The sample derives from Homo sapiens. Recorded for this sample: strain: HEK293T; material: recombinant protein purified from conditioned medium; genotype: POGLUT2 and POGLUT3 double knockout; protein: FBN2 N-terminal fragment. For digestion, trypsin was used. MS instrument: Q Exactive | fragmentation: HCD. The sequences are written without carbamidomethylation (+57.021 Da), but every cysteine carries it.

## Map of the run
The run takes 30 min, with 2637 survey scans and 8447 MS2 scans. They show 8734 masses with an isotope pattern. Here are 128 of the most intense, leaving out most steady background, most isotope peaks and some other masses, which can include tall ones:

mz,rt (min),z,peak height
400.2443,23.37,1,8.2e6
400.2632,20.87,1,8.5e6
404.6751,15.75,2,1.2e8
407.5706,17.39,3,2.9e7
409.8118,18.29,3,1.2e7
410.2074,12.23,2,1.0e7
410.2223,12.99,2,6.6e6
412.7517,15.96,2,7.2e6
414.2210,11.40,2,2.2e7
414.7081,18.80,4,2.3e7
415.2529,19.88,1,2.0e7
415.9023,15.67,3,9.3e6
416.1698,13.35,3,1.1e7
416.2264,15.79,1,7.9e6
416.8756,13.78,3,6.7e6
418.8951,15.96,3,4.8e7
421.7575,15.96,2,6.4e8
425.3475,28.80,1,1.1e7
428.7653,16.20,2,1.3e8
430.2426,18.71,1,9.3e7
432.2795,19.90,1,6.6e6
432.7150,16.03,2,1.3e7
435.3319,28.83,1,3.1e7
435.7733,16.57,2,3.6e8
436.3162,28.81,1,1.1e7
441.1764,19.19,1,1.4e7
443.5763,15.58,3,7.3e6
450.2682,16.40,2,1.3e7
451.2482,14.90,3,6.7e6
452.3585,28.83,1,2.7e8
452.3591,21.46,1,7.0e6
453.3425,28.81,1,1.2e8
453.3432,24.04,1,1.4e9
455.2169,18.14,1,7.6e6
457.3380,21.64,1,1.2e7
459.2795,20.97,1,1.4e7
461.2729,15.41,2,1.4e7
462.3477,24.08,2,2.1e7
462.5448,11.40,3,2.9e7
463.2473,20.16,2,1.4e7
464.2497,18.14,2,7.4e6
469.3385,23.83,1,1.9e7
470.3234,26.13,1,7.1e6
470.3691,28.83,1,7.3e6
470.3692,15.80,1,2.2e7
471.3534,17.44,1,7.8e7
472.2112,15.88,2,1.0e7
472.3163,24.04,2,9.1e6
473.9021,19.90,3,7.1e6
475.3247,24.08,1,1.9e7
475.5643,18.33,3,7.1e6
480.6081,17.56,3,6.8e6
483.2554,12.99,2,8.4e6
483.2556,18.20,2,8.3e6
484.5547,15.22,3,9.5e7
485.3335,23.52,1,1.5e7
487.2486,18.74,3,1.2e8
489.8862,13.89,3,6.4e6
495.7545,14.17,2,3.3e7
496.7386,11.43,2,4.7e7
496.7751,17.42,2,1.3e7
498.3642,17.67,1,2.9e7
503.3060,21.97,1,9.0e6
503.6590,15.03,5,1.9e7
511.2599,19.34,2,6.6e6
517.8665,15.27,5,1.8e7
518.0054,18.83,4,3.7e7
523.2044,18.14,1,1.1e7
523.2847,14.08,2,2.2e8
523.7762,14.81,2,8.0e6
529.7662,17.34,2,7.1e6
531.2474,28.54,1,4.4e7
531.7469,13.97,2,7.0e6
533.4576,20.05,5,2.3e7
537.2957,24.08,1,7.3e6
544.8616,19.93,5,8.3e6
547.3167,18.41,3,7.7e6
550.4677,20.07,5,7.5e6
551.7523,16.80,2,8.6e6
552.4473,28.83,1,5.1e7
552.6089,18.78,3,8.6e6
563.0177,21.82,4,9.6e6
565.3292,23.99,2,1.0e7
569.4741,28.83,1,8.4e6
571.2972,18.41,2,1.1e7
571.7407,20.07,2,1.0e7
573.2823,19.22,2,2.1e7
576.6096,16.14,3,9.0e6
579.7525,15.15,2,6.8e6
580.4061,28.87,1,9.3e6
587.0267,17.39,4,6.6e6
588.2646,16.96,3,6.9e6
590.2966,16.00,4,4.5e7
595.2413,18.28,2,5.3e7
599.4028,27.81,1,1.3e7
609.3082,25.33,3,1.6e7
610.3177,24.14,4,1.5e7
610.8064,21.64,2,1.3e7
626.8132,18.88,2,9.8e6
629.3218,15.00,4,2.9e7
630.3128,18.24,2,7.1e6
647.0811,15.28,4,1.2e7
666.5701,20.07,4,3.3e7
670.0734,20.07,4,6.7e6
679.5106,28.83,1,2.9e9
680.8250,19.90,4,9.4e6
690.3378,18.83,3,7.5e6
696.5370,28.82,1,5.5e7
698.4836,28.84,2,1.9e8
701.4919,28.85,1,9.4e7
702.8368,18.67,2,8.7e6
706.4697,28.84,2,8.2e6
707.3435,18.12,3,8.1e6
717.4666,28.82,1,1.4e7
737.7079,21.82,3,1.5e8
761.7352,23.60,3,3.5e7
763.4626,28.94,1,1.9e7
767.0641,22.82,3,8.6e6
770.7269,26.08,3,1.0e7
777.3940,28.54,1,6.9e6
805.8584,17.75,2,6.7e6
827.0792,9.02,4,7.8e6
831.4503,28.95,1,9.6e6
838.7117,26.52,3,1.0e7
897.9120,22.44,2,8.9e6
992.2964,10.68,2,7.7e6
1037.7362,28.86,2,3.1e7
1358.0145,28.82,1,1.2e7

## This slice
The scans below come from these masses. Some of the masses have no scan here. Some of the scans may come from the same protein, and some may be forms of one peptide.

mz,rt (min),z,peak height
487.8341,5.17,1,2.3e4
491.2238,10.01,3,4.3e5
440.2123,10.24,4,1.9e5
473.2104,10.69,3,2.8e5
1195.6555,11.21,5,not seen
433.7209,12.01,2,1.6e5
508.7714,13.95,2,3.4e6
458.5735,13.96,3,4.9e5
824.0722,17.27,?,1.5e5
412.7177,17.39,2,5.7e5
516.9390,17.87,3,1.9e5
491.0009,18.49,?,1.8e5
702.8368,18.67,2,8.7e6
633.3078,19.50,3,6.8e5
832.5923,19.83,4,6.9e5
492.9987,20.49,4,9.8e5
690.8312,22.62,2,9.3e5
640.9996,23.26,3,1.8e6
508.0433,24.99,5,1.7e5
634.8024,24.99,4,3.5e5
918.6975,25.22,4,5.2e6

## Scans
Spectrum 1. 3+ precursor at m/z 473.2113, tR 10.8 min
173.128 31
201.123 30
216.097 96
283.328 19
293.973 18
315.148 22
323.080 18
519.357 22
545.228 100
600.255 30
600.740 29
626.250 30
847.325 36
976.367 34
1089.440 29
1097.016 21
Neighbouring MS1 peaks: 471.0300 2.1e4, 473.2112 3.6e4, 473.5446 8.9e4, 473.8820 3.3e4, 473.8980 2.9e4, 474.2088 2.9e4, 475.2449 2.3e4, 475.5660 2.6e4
Sequences that fit:
1) LSQLENCHCEK (confidence 90%)
Identified fragments: 173.128 -> a2, 201.123 -> b2, 216.097 -> int. SQ, 545.228 -> y8++, 600.255 -> y9-H2O++, 600.740 -> y9-NH3++, 847.325 -> y6, 976.367 -> y7, 1089.440 -> y8

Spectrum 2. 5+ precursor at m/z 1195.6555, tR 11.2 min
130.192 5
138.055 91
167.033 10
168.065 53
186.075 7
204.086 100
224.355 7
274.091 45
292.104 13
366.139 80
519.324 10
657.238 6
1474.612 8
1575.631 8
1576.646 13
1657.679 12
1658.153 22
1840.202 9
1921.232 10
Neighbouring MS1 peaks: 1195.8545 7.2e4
Sequences that fit: unidentified

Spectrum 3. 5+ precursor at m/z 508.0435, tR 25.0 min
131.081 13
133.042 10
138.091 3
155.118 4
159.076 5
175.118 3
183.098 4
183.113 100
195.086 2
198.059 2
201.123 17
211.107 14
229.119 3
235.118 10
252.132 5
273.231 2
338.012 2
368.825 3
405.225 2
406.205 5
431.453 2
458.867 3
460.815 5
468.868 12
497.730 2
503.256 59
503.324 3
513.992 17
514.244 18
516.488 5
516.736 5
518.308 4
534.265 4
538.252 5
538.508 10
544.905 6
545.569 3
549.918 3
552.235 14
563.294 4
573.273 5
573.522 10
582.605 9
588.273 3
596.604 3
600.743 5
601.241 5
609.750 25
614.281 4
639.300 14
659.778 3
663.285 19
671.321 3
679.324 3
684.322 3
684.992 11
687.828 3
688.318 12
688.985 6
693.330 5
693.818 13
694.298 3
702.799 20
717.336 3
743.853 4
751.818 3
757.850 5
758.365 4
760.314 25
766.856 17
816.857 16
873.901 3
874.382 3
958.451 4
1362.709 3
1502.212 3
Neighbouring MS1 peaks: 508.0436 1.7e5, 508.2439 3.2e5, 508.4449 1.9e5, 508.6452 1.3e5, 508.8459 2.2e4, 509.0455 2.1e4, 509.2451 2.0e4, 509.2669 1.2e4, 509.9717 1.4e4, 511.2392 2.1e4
Sequences that fit:
1) EVGTPHGIILDSVDAAFICPGSSR, carrying a potassium ion in place of a proton (+37.956 Da) at an undetermined site (confidence 90%)
Identified fragments: 133.042 -> imm(C(cam)), 175.118 -> y1, 201.123 -> a2, 211.107 -> b2-H2O, 229.119 -> b2, 252.132 -> y5++, 405.225 -> int. PHGI, 406.205 -> y4, 503.256 -> y5, 518.308 -> int. PHGII, 600.743 -> y11-H2O++, 601.241 -> y11-NH3++, 609.750 -> y11++, 663.285 -> y6, 684.992 -> y19+++, 702.799 -> y13++, 717.336 -> y20+++, 758.365 -> y7-H2O, 760.314 -> y14++, 816.857 -> y15++, 958.451 -> y18++

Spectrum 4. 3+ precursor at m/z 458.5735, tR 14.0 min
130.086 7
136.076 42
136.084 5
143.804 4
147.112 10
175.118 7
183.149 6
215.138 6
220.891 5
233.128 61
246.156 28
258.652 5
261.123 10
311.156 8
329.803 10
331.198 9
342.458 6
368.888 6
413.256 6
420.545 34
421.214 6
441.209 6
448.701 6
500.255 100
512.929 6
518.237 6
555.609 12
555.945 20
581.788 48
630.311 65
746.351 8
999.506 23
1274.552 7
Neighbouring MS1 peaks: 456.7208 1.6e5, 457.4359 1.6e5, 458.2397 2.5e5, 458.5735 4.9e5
Sequences that fit:
1) IPYPRPGTCPSK via the M+1 peak (confidence 99%)
Identified fragments: 130.086 -> y1-NH3, 136.076 -> imm(Y), 147.112 -> y1, 183.149 -> a2, 233.128 -> int. PY-CO, 261.123 -> int. PY, 331.198 -> y3, 420.545 -> y11+++, 500.255 -> y9++, 581.788 -> y10++, 630.311 -> y11++, 746.351 -> y7, 999.506 -> y9

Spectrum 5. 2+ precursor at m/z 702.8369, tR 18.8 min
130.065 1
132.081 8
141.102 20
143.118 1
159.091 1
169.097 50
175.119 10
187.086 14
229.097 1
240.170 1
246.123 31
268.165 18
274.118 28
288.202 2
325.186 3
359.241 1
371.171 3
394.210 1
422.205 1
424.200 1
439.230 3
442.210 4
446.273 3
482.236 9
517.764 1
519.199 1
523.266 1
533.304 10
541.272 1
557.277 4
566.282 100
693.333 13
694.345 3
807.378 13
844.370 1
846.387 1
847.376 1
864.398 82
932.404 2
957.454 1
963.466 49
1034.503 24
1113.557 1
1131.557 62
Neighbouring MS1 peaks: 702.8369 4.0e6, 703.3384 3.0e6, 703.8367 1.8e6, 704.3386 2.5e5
Sequences that fit:
1) SWPAVGNCSSALR (confidence 99%)
Identified fragments: 141.102 -> int. PA-CO, 159.091 -> imm(W), 169.097 -> int. PA, 175.119 -> y1, 246.123 -> a2, 268.165 -> int. PAV, 274.118 -> b2, 288.202 -> y2, 325.186 -> int. PAVG, 359.241 -> y3, 371.171 -> b3, 424.200 -> b4-H2O, 439.230 -> int. PAVGN, 442.210 -> b4, 446.273 -> y4, 482.236 -> y9++, 523.266 -> b5-H2O, 533.304 -> y5, 541.272 -> b5, 557.277 -> y11-H2O++, 566.282 -> y11++, 693.333 -> y6, 807.378 -> y7, 846.387 -> y8-H2O, 847.376 -> y8-NH3, 864.398 -> y8, 963.466 -> y9, 1034.503 -> y10, 1131.557 -> y11

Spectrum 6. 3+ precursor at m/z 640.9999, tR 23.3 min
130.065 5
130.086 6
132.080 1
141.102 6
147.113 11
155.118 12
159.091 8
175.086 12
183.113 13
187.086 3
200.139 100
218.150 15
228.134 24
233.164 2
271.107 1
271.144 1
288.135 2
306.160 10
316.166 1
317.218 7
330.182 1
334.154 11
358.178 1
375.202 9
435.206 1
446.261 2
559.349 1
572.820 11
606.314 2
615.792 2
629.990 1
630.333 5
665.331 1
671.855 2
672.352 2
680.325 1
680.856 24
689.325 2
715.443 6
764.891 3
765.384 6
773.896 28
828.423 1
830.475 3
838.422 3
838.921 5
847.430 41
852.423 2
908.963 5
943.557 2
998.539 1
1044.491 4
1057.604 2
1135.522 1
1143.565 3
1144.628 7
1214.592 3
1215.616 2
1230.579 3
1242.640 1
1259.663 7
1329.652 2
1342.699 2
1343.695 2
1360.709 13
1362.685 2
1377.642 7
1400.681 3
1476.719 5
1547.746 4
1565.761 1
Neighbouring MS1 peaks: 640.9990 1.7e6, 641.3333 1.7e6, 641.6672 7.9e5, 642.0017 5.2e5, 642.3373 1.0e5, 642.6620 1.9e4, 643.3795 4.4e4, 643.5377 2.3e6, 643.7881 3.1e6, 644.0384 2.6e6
Sequences that fit:
1) NIFWTDSNLDRIEVAK (confidence 99%)
Identified fragments: 130.086 -> y1-NH3, 147.113 -> y1, 159.091 -> imm(W), 200.139 -> a2, 218.150 -> y2, 228.134 -> b2, 288.135 -> int. WT, 306.160 -> int. FW-CO, 317.218 -> y3, 334.154 -> int. FW, 358.178 -> b3-NH3, 375.202 -> b3, 435.206 -> int. FWT, 446.261 -> y4, 559.349 -> y5, 572.820 -> y10++, 630.333 -> y11++, 671.855 -> y12-H2O++, 672.352 -> y12-H2O++ isotope, 680.856 -> y12++, 715.443 -> y6, 764.891 -> y13-H2O++, 765.384 -> y13-NH3++, 773.896 -> y13++, 830.475 -> y7, 838.422 -> y14-H2O++, 838.921 -> y14-NH3++, 847.430 -> y14++, 852.423 -> b14++, 943.557 -> y8, 1057.604 -> y9, 1144.628 -> y10, 1242.640 -> y11-NH3, 1259.663 -> y11, 1342.699 -> y12-H2O, 1343.695 -> y12-H2O isotope, 1360.709 -> y12

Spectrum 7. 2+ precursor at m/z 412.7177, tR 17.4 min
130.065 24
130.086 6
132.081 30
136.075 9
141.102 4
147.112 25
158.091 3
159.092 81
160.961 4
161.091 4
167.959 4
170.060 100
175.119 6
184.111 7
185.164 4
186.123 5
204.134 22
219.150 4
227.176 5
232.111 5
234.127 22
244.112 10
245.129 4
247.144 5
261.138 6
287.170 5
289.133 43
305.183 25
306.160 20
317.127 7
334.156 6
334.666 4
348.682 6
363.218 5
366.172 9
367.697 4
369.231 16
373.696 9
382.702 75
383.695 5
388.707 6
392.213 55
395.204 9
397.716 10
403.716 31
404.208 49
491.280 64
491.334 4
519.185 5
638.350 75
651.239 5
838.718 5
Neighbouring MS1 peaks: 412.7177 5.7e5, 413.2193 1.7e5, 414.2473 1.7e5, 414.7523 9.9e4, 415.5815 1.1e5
Sequences that fit:
1) WFVSTGK (confidence 99%)
Identified fragments: 130.086 -> y1-NH3, 147.112 -> y1, 159.092 -> imm(W), 186.123 -> y2-H2O, 204.134 -> y2, 219.150 -> int. FV-CO, 247.144 -> int. FV, 287.170 -> y3-H2O, 305.183 -> y3, 306.160 -> a2, 334.156 -> b2, 392.213 -> y4, 403.716 -> parent-H2O++, 404.208 -> parent-NH3++, 491.280 -> y5, 638.350 -> y6

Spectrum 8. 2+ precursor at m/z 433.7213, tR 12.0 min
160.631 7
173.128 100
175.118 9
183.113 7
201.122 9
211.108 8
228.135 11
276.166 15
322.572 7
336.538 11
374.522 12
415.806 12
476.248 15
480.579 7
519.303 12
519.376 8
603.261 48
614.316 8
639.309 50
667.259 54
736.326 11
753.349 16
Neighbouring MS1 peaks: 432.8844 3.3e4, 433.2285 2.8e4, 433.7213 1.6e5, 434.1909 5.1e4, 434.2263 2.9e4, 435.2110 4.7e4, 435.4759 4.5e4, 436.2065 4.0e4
Sequences that fit:
1) LNYAETR (confidence 99%)
Identified fragments: 175.118 -> y1, 211.108 -> b2-NH3, 228.135 -> b2, 276.166 -> y2, 476.248 -> y4, 639.309 -> y5, 736.326 -> y6-NH3, 753.349 -> y6

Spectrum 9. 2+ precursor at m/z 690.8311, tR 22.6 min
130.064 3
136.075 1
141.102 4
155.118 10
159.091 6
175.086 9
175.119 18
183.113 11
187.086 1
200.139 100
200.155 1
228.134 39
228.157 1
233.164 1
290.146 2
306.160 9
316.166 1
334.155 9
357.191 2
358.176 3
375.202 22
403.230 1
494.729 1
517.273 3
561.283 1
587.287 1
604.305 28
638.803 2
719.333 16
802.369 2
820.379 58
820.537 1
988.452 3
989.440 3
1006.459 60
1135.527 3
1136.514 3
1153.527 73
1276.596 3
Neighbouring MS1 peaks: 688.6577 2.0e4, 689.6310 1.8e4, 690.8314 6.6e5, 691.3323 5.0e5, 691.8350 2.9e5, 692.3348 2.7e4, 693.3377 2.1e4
Relative to scan 6, this peptide measures about 540.33 Da lighter. The peaks in common include scan 6's b2 and b3. Shifted by that mass: that scan's y6 to 175.119 (y1 here), y7 to 290.146 (y2 here), y8 to 403.230 (y3 here), y9 to 517.273 (y4 here), y10 to 604.305 (y5 here).
Sequences that fit:
1) NIFWTDSNLDR (confidence 99%)
Identified fragments: 159.091 -> imm(W), 175.119 -> y1, 200.139 -> a2, 228.134 -> b2, 290.146 -> y2, 306.160 -> int. FW-CO, 334.155 -> int. FW, 357.191 -> b3-H2O, 358.176 -> b3-NH3, 375.202 -> b3, 403.230 -> y3, 494.729 -> y8-H2O++, 517.273 -> y4, 561.283 -> b4, 604.305 -> y5, 719.333 -> y6, 802.369 -> y7-H2O, 820.379 -> y7, 988.452 -> y8-H2O, 989.440 -> y8-NH3, 1006.459 -> y8, 1135.527 -> y9-H2O, 1153.527 -> y9

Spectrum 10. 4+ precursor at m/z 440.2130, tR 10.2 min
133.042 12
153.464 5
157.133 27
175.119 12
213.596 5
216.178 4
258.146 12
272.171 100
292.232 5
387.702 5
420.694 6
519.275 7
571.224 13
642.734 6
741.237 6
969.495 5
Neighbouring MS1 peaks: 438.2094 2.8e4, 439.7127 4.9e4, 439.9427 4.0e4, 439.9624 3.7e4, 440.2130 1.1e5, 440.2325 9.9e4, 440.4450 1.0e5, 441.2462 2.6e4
Sequences that fit:
1) M[+15.9949]CGIFAYLNYHVPR via the M+1 peak (confidence 40%)
2) MCGIFAYLNYH[+15.9949]VPR via the M+1 peak (confidence 5%)
3) something else (confidence 55%)
Identified fragments under the best match: 133.042 -> imm(C(cam)), 175.119 -> y1, 272.171 -> y2

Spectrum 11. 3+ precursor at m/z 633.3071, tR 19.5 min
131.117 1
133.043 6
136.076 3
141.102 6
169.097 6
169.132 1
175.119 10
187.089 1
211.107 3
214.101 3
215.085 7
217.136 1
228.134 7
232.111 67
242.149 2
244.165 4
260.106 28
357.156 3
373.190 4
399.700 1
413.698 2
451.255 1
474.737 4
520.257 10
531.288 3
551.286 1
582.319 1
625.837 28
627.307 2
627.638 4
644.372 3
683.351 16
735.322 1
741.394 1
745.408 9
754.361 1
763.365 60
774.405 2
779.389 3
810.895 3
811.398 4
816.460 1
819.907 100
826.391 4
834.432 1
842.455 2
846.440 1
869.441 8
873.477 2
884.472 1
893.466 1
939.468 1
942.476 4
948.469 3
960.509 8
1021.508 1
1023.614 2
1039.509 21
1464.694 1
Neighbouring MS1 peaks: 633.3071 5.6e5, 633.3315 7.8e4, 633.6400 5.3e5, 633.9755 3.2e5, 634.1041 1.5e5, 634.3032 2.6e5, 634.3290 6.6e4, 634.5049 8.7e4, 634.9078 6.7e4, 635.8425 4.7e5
Sequences that fit:
1) CVICDSYVRPCTLVR (confidence 99%)
Identified fragments: 133.043 -> a1, 136.076 -> imm(Y), 175.119 -> y1, 232.111 -> a2, 260.106 -> b2, 373.190 -> b3, 451.255 -> y7++, 582.319 -> y9++, 625.837 -> y10++, 627.307 -> parent-H2O+++, 683.351 -> y11++, 745.408 -> y6, 754.361 -> y12-H2O++, 763.365 -> y12++, 810.895 -> y13-H2O++, 811.398 -> y13-NH3++, 819.907 -> y13++, 869.441 -> y14++, 884.472 -> y7-NH3

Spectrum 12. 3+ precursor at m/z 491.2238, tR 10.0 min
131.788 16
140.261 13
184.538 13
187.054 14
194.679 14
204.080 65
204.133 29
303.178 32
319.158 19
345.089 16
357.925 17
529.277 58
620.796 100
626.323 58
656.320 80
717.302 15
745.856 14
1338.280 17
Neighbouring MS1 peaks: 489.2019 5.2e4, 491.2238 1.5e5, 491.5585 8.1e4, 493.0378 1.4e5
Sequences that fit:
1) CAAEREEPPEQR (confidence 99%)
Identified fragments: 204.080 -> a2, 303.178 -> y2, 529.277 -> y4, 620.796 -> y10++, 626.323 -> y5, 656.320 -> y11++, 717.302 -> b6

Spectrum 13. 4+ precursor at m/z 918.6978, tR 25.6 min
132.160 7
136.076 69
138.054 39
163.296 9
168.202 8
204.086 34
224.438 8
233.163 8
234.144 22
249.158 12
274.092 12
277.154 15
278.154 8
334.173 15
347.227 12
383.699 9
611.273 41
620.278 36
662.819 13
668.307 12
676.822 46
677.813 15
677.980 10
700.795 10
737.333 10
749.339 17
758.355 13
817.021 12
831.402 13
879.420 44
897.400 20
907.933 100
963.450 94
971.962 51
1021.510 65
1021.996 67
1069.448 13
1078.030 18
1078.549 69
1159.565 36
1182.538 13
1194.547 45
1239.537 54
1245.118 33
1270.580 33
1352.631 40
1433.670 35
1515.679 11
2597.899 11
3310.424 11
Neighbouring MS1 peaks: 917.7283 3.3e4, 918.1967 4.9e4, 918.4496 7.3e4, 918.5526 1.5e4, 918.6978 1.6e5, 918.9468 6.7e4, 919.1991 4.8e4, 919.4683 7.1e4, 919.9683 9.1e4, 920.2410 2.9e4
Sequences that fit:
1) DQYIIFGTEDGIYTLNLNELHEATMEQLFPR via the M+1 peak (confidence 55%)
2) something else (confidence 45%)
Identified fragments: 136.076 -> imm(Y), 334.173 -> int. GIY, 1021.510 -> y8, 1078.549 -> y18++, 1182.538 -> b10, 1239.537 -> b11, 1245.118 -> y21++, 1352.631 -> b12, 1515.679 -> b13

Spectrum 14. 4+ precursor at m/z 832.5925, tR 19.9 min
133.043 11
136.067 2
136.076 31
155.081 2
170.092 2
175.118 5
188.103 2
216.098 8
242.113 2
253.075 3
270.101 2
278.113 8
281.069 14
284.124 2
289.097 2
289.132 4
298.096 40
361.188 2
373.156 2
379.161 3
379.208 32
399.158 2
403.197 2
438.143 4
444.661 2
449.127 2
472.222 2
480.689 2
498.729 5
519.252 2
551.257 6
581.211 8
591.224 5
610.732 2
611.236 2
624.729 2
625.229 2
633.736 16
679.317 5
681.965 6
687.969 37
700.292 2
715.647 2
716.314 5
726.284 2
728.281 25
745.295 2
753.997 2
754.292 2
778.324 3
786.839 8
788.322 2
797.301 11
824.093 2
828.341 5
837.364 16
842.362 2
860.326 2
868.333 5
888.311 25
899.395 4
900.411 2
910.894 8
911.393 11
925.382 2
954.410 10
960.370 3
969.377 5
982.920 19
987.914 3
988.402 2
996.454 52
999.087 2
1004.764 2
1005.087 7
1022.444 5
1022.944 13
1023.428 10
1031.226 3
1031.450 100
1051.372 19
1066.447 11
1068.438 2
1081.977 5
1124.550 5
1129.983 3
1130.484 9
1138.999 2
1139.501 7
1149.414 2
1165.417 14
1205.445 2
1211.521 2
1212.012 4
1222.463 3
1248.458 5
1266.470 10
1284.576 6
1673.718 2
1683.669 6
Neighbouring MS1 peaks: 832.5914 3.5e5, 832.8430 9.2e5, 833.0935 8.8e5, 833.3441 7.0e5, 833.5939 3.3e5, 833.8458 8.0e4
Sequences that fit:
1) CHPDAFCYNTPGSFTCQCKPGYQGDGFR (confidence 99%)
Identified fragments: 133.043 -> a1, 136.076 -> imm(Y), 155.081 -> int. PG, 175.118 -> y1, 188.103 -> int. NT-CO, 216.098 -> int. NT, 242.113 -> int. PGS, 270.101 -> a2, 278.113 -> int. YN, 284.124 -> int. PDA, 289.097 -> int. CQ, 289.132 -> int. CK, 298.096 -> b2, 379.161 -> int. YNT, 379.208 -> y3, 438.143 -> int. CYN, 444.661 -> b7++, 449.127 -> int. CQC, 498.729 -> y9++, 551.257 -> y5, 581.211 -> b5, 591.224 -> int. PDAFC, 624.729 -> b10-H2O++, 625.229 -> b10-NH3++, 633.736 -> b10++, 679.317 -> y6, 687.969 -> y18+++, 728.281 -> b6, 745.295 -> b13-H2O++, 754.292 -> b13++, 778.324 -> y13-NH3++, 786.839 -> y13++, 828.341 -> parent-NH3++++, 837.364 -> y14++, 888.311 -> b7, 899.395 -> y8, 910.894 -> y15++, 911.393 -> y15++ isotope, 954.410 -> y16++, 982.920 -> y17++, 996.454 -> y9, 1022.444 -> y18-H2O++, 1022.944 -> y18-NH3++, 1031.450 -> y18++, 1051.372 -> b8, 1081.977 -> y19++, 1124.550 -> y10, 1129.983 -> y20-H2O++, 1130.484 -> y20-NH3++, 1138.999 -> y20++, 1165.417 -> b9, 1211.521 -> y21-H2O++, 1212.012 -> y21-NH3++, 1248.458 -> b10-H2O, 1266.470 -> b10, 1284.576 -> y11, 1673.718 -> y14

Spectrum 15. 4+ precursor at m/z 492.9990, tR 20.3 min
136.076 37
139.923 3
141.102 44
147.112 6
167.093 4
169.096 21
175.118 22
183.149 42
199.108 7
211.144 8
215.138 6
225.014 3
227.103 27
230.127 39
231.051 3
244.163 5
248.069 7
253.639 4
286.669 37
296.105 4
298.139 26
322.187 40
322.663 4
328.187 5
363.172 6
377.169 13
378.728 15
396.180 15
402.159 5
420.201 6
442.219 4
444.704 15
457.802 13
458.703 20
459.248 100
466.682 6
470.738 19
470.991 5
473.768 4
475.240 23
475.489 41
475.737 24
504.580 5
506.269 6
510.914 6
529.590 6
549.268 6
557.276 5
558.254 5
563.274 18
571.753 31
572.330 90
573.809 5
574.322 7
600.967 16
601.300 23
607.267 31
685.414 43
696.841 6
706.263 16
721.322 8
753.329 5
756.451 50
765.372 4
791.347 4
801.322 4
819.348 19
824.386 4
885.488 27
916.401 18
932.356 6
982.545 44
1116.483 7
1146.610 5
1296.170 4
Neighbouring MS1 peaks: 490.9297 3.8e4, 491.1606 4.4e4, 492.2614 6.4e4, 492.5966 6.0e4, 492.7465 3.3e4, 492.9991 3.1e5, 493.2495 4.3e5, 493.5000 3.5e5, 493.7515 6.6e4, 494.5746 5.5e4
Sequences that fit:
1) APLTGHSCYPEALLHFR (confidence 99%)
Identified fragments: 136.076 -> imm(Y), 141.102 -> a2, 169.096 -> b2, 175.118 -> y1, 183.149 -> int. PL-CO, 199.108 -> int. PE-CO, 211.144 -> int. PL, 215.138 -> int. LT, 227.103 -> int. PE, 230.127 -> y3++, 248.069 -> int. SC, 286.669 -> y4++, 298.139 -> int. PEA, 322.187 -> y2, 328.187 -> y8+++, 378.728 -> y6++, 442.219 -> y3-NH3, 459.248 -> y3, 475.240 -> y16++++, 475.489 -> y16++++ isotope, 475.737 -> y16++++ 2nd isotope, 506.269 -> int. PLTGH, 529.590 -> y13+++, 563.274 -> y14+++, 572.330 -> y4, 600.967 -> y15+++, 601.300 -> y15+++ isotope, 607.267 -> b11++, 685.414 -> y5, 696.841 -> y11++, 756.451 -> y6, 765.372 -> y12++, 885.488 -> y7, 982.545 -> y8

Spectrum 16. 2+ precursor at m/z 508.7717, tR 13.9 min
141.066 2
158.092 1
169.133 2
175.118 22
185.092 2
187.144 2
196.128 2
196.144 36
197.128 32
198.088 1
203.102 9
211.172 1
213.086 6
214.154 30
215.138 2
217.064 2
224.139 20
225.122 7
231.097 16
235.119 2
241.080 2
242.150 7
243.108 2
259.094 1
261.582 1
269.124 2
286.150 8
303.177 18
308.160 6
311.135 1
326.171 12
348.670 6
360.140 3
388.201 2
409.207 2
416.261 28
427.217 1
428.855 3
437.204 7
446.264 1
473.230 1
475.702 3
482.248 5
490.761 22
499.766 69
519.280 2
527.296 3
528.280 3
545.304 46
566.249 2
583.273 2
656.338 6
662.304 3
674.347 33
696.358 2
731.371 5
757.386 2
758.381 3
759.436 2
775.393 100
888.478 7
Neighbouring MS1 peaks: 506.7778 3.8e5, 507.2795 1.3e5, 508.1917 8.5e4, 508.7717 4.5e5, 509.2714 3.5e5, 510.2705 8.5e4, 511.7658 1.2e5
Sequences that fit:
1) QLTEEIQR (confidence 99%)
Identified fragments: 158.092 -> y1-NH3, 175.118 -> y1, 187.144 -> int. LT-CO, 197.128 -> int. LT-H2O, 203.102 -> int. TE-CO, 213.086 -> int. TE-H2O, 214.154 -> a2, 215.138 -> int. LT, 224.139 -> b2-H2O, 225.122 -> b2-NH3, 231.097 -> int. TE, 241.080 -> int. EE-H2O, 242.150 -> b2, 259.094 -> int. EE, 286.150 -> y2-NH3, 303.177 -> y2, 326.171 -> b3-NH3, 360.140 -> int. TEE, 388.201 -> y6++, 416.261 -> y3, 499.766 -> parent-H2O++, 527.296 -> y4-H2O, 528.280 -> y4-NH3, 545.304 -> y4, 583.273 -> b5-H2O, 656.338 -> y5-H2O, 674.347 -> y5, 696.358 -> b6-H2O, 757.386 -> y6-H2O, 775.393 -> y6, 888.478 -> y7

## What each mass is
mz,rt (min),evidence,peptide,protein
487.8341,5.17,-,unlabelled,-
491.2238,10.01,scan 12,CAAEREEPPEQR,PITHD1
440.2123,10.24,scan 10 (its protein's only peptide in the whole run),M[+15.9949]CGIFAYLNYHVPR via the M+1 peak (only a guess),"GFPT1, if the peptide is right (rests on one peptide)"
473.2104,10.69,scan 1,LSQLENCHCEK,NELL1
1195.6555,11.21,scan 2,unlabelled,-
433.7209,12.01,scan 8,LNYAETR,NELL1
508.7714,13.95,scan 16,QLTEEIQR,LGMN
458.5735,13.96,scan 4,IPYPRPGTCPSK via the M+1 peak,SEMA3D
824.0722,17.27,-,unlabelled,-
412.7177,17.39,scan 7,WFVSTGK,TLE1 (or a close relative)
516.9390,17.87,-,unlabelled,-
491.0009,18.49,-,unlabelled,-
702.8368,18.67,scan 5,SWPAVGNCSSALR,HPX
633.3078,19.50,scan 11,CVICDSYVRPCTLVR,PHF5A
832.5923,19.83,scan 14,CHPDAFCYNTPGSFTCQCKPGYQGDGFR,NID1
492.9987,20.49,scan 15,APLTGHSCYPEALLHFR,LGMN
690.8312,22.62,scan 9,NIFWTDSNLDR,NID1
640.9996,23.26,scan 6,NIFWTDSNLDRIEVAK,NID1
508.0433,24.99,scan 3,EVGTPHGIILDSVDAAFICPGSSR with a potassium ion in place of a proton (+37.956 Da) (unlocalised),HPX
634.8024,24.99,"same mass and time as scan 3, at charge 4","EVGTPHGIILDSVDAAFICPGSSR plus a potassium ion in place of a proton (+37.956 Da), site not determined",HPX
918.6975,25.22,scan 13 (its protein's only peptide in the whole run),DQYIIFGTEDGIYTLNLNELHEATMEQLFPR via the M+1 peak (uncertain),"MAP4K5, if the peptide is right (rests on one peptide)"

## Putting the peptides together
- Scans 1 and 8: 2 peptides of Protein kinase C-binding protein NELL1 (NELL1, Q92832). These scans cover residues 254-271 of its 810 residues.
- Scans 3 and 5: 2 peptides of Hemopexin (HPX, P02790). These scans cover residues 181-193 and 348-371 of its 462 residues.
- Scans 6, 9 and 14: 3 peptides of Nidogen-1 (NID1, P14543). These scans cover residues 811-838 and 1034-1049 of its 1247 residues.
- Scans 15 and 16: 2 peptides of Legumain (LGMN, Q99538). These scans cover residues 330-337 and 371-387 of its 433 residues.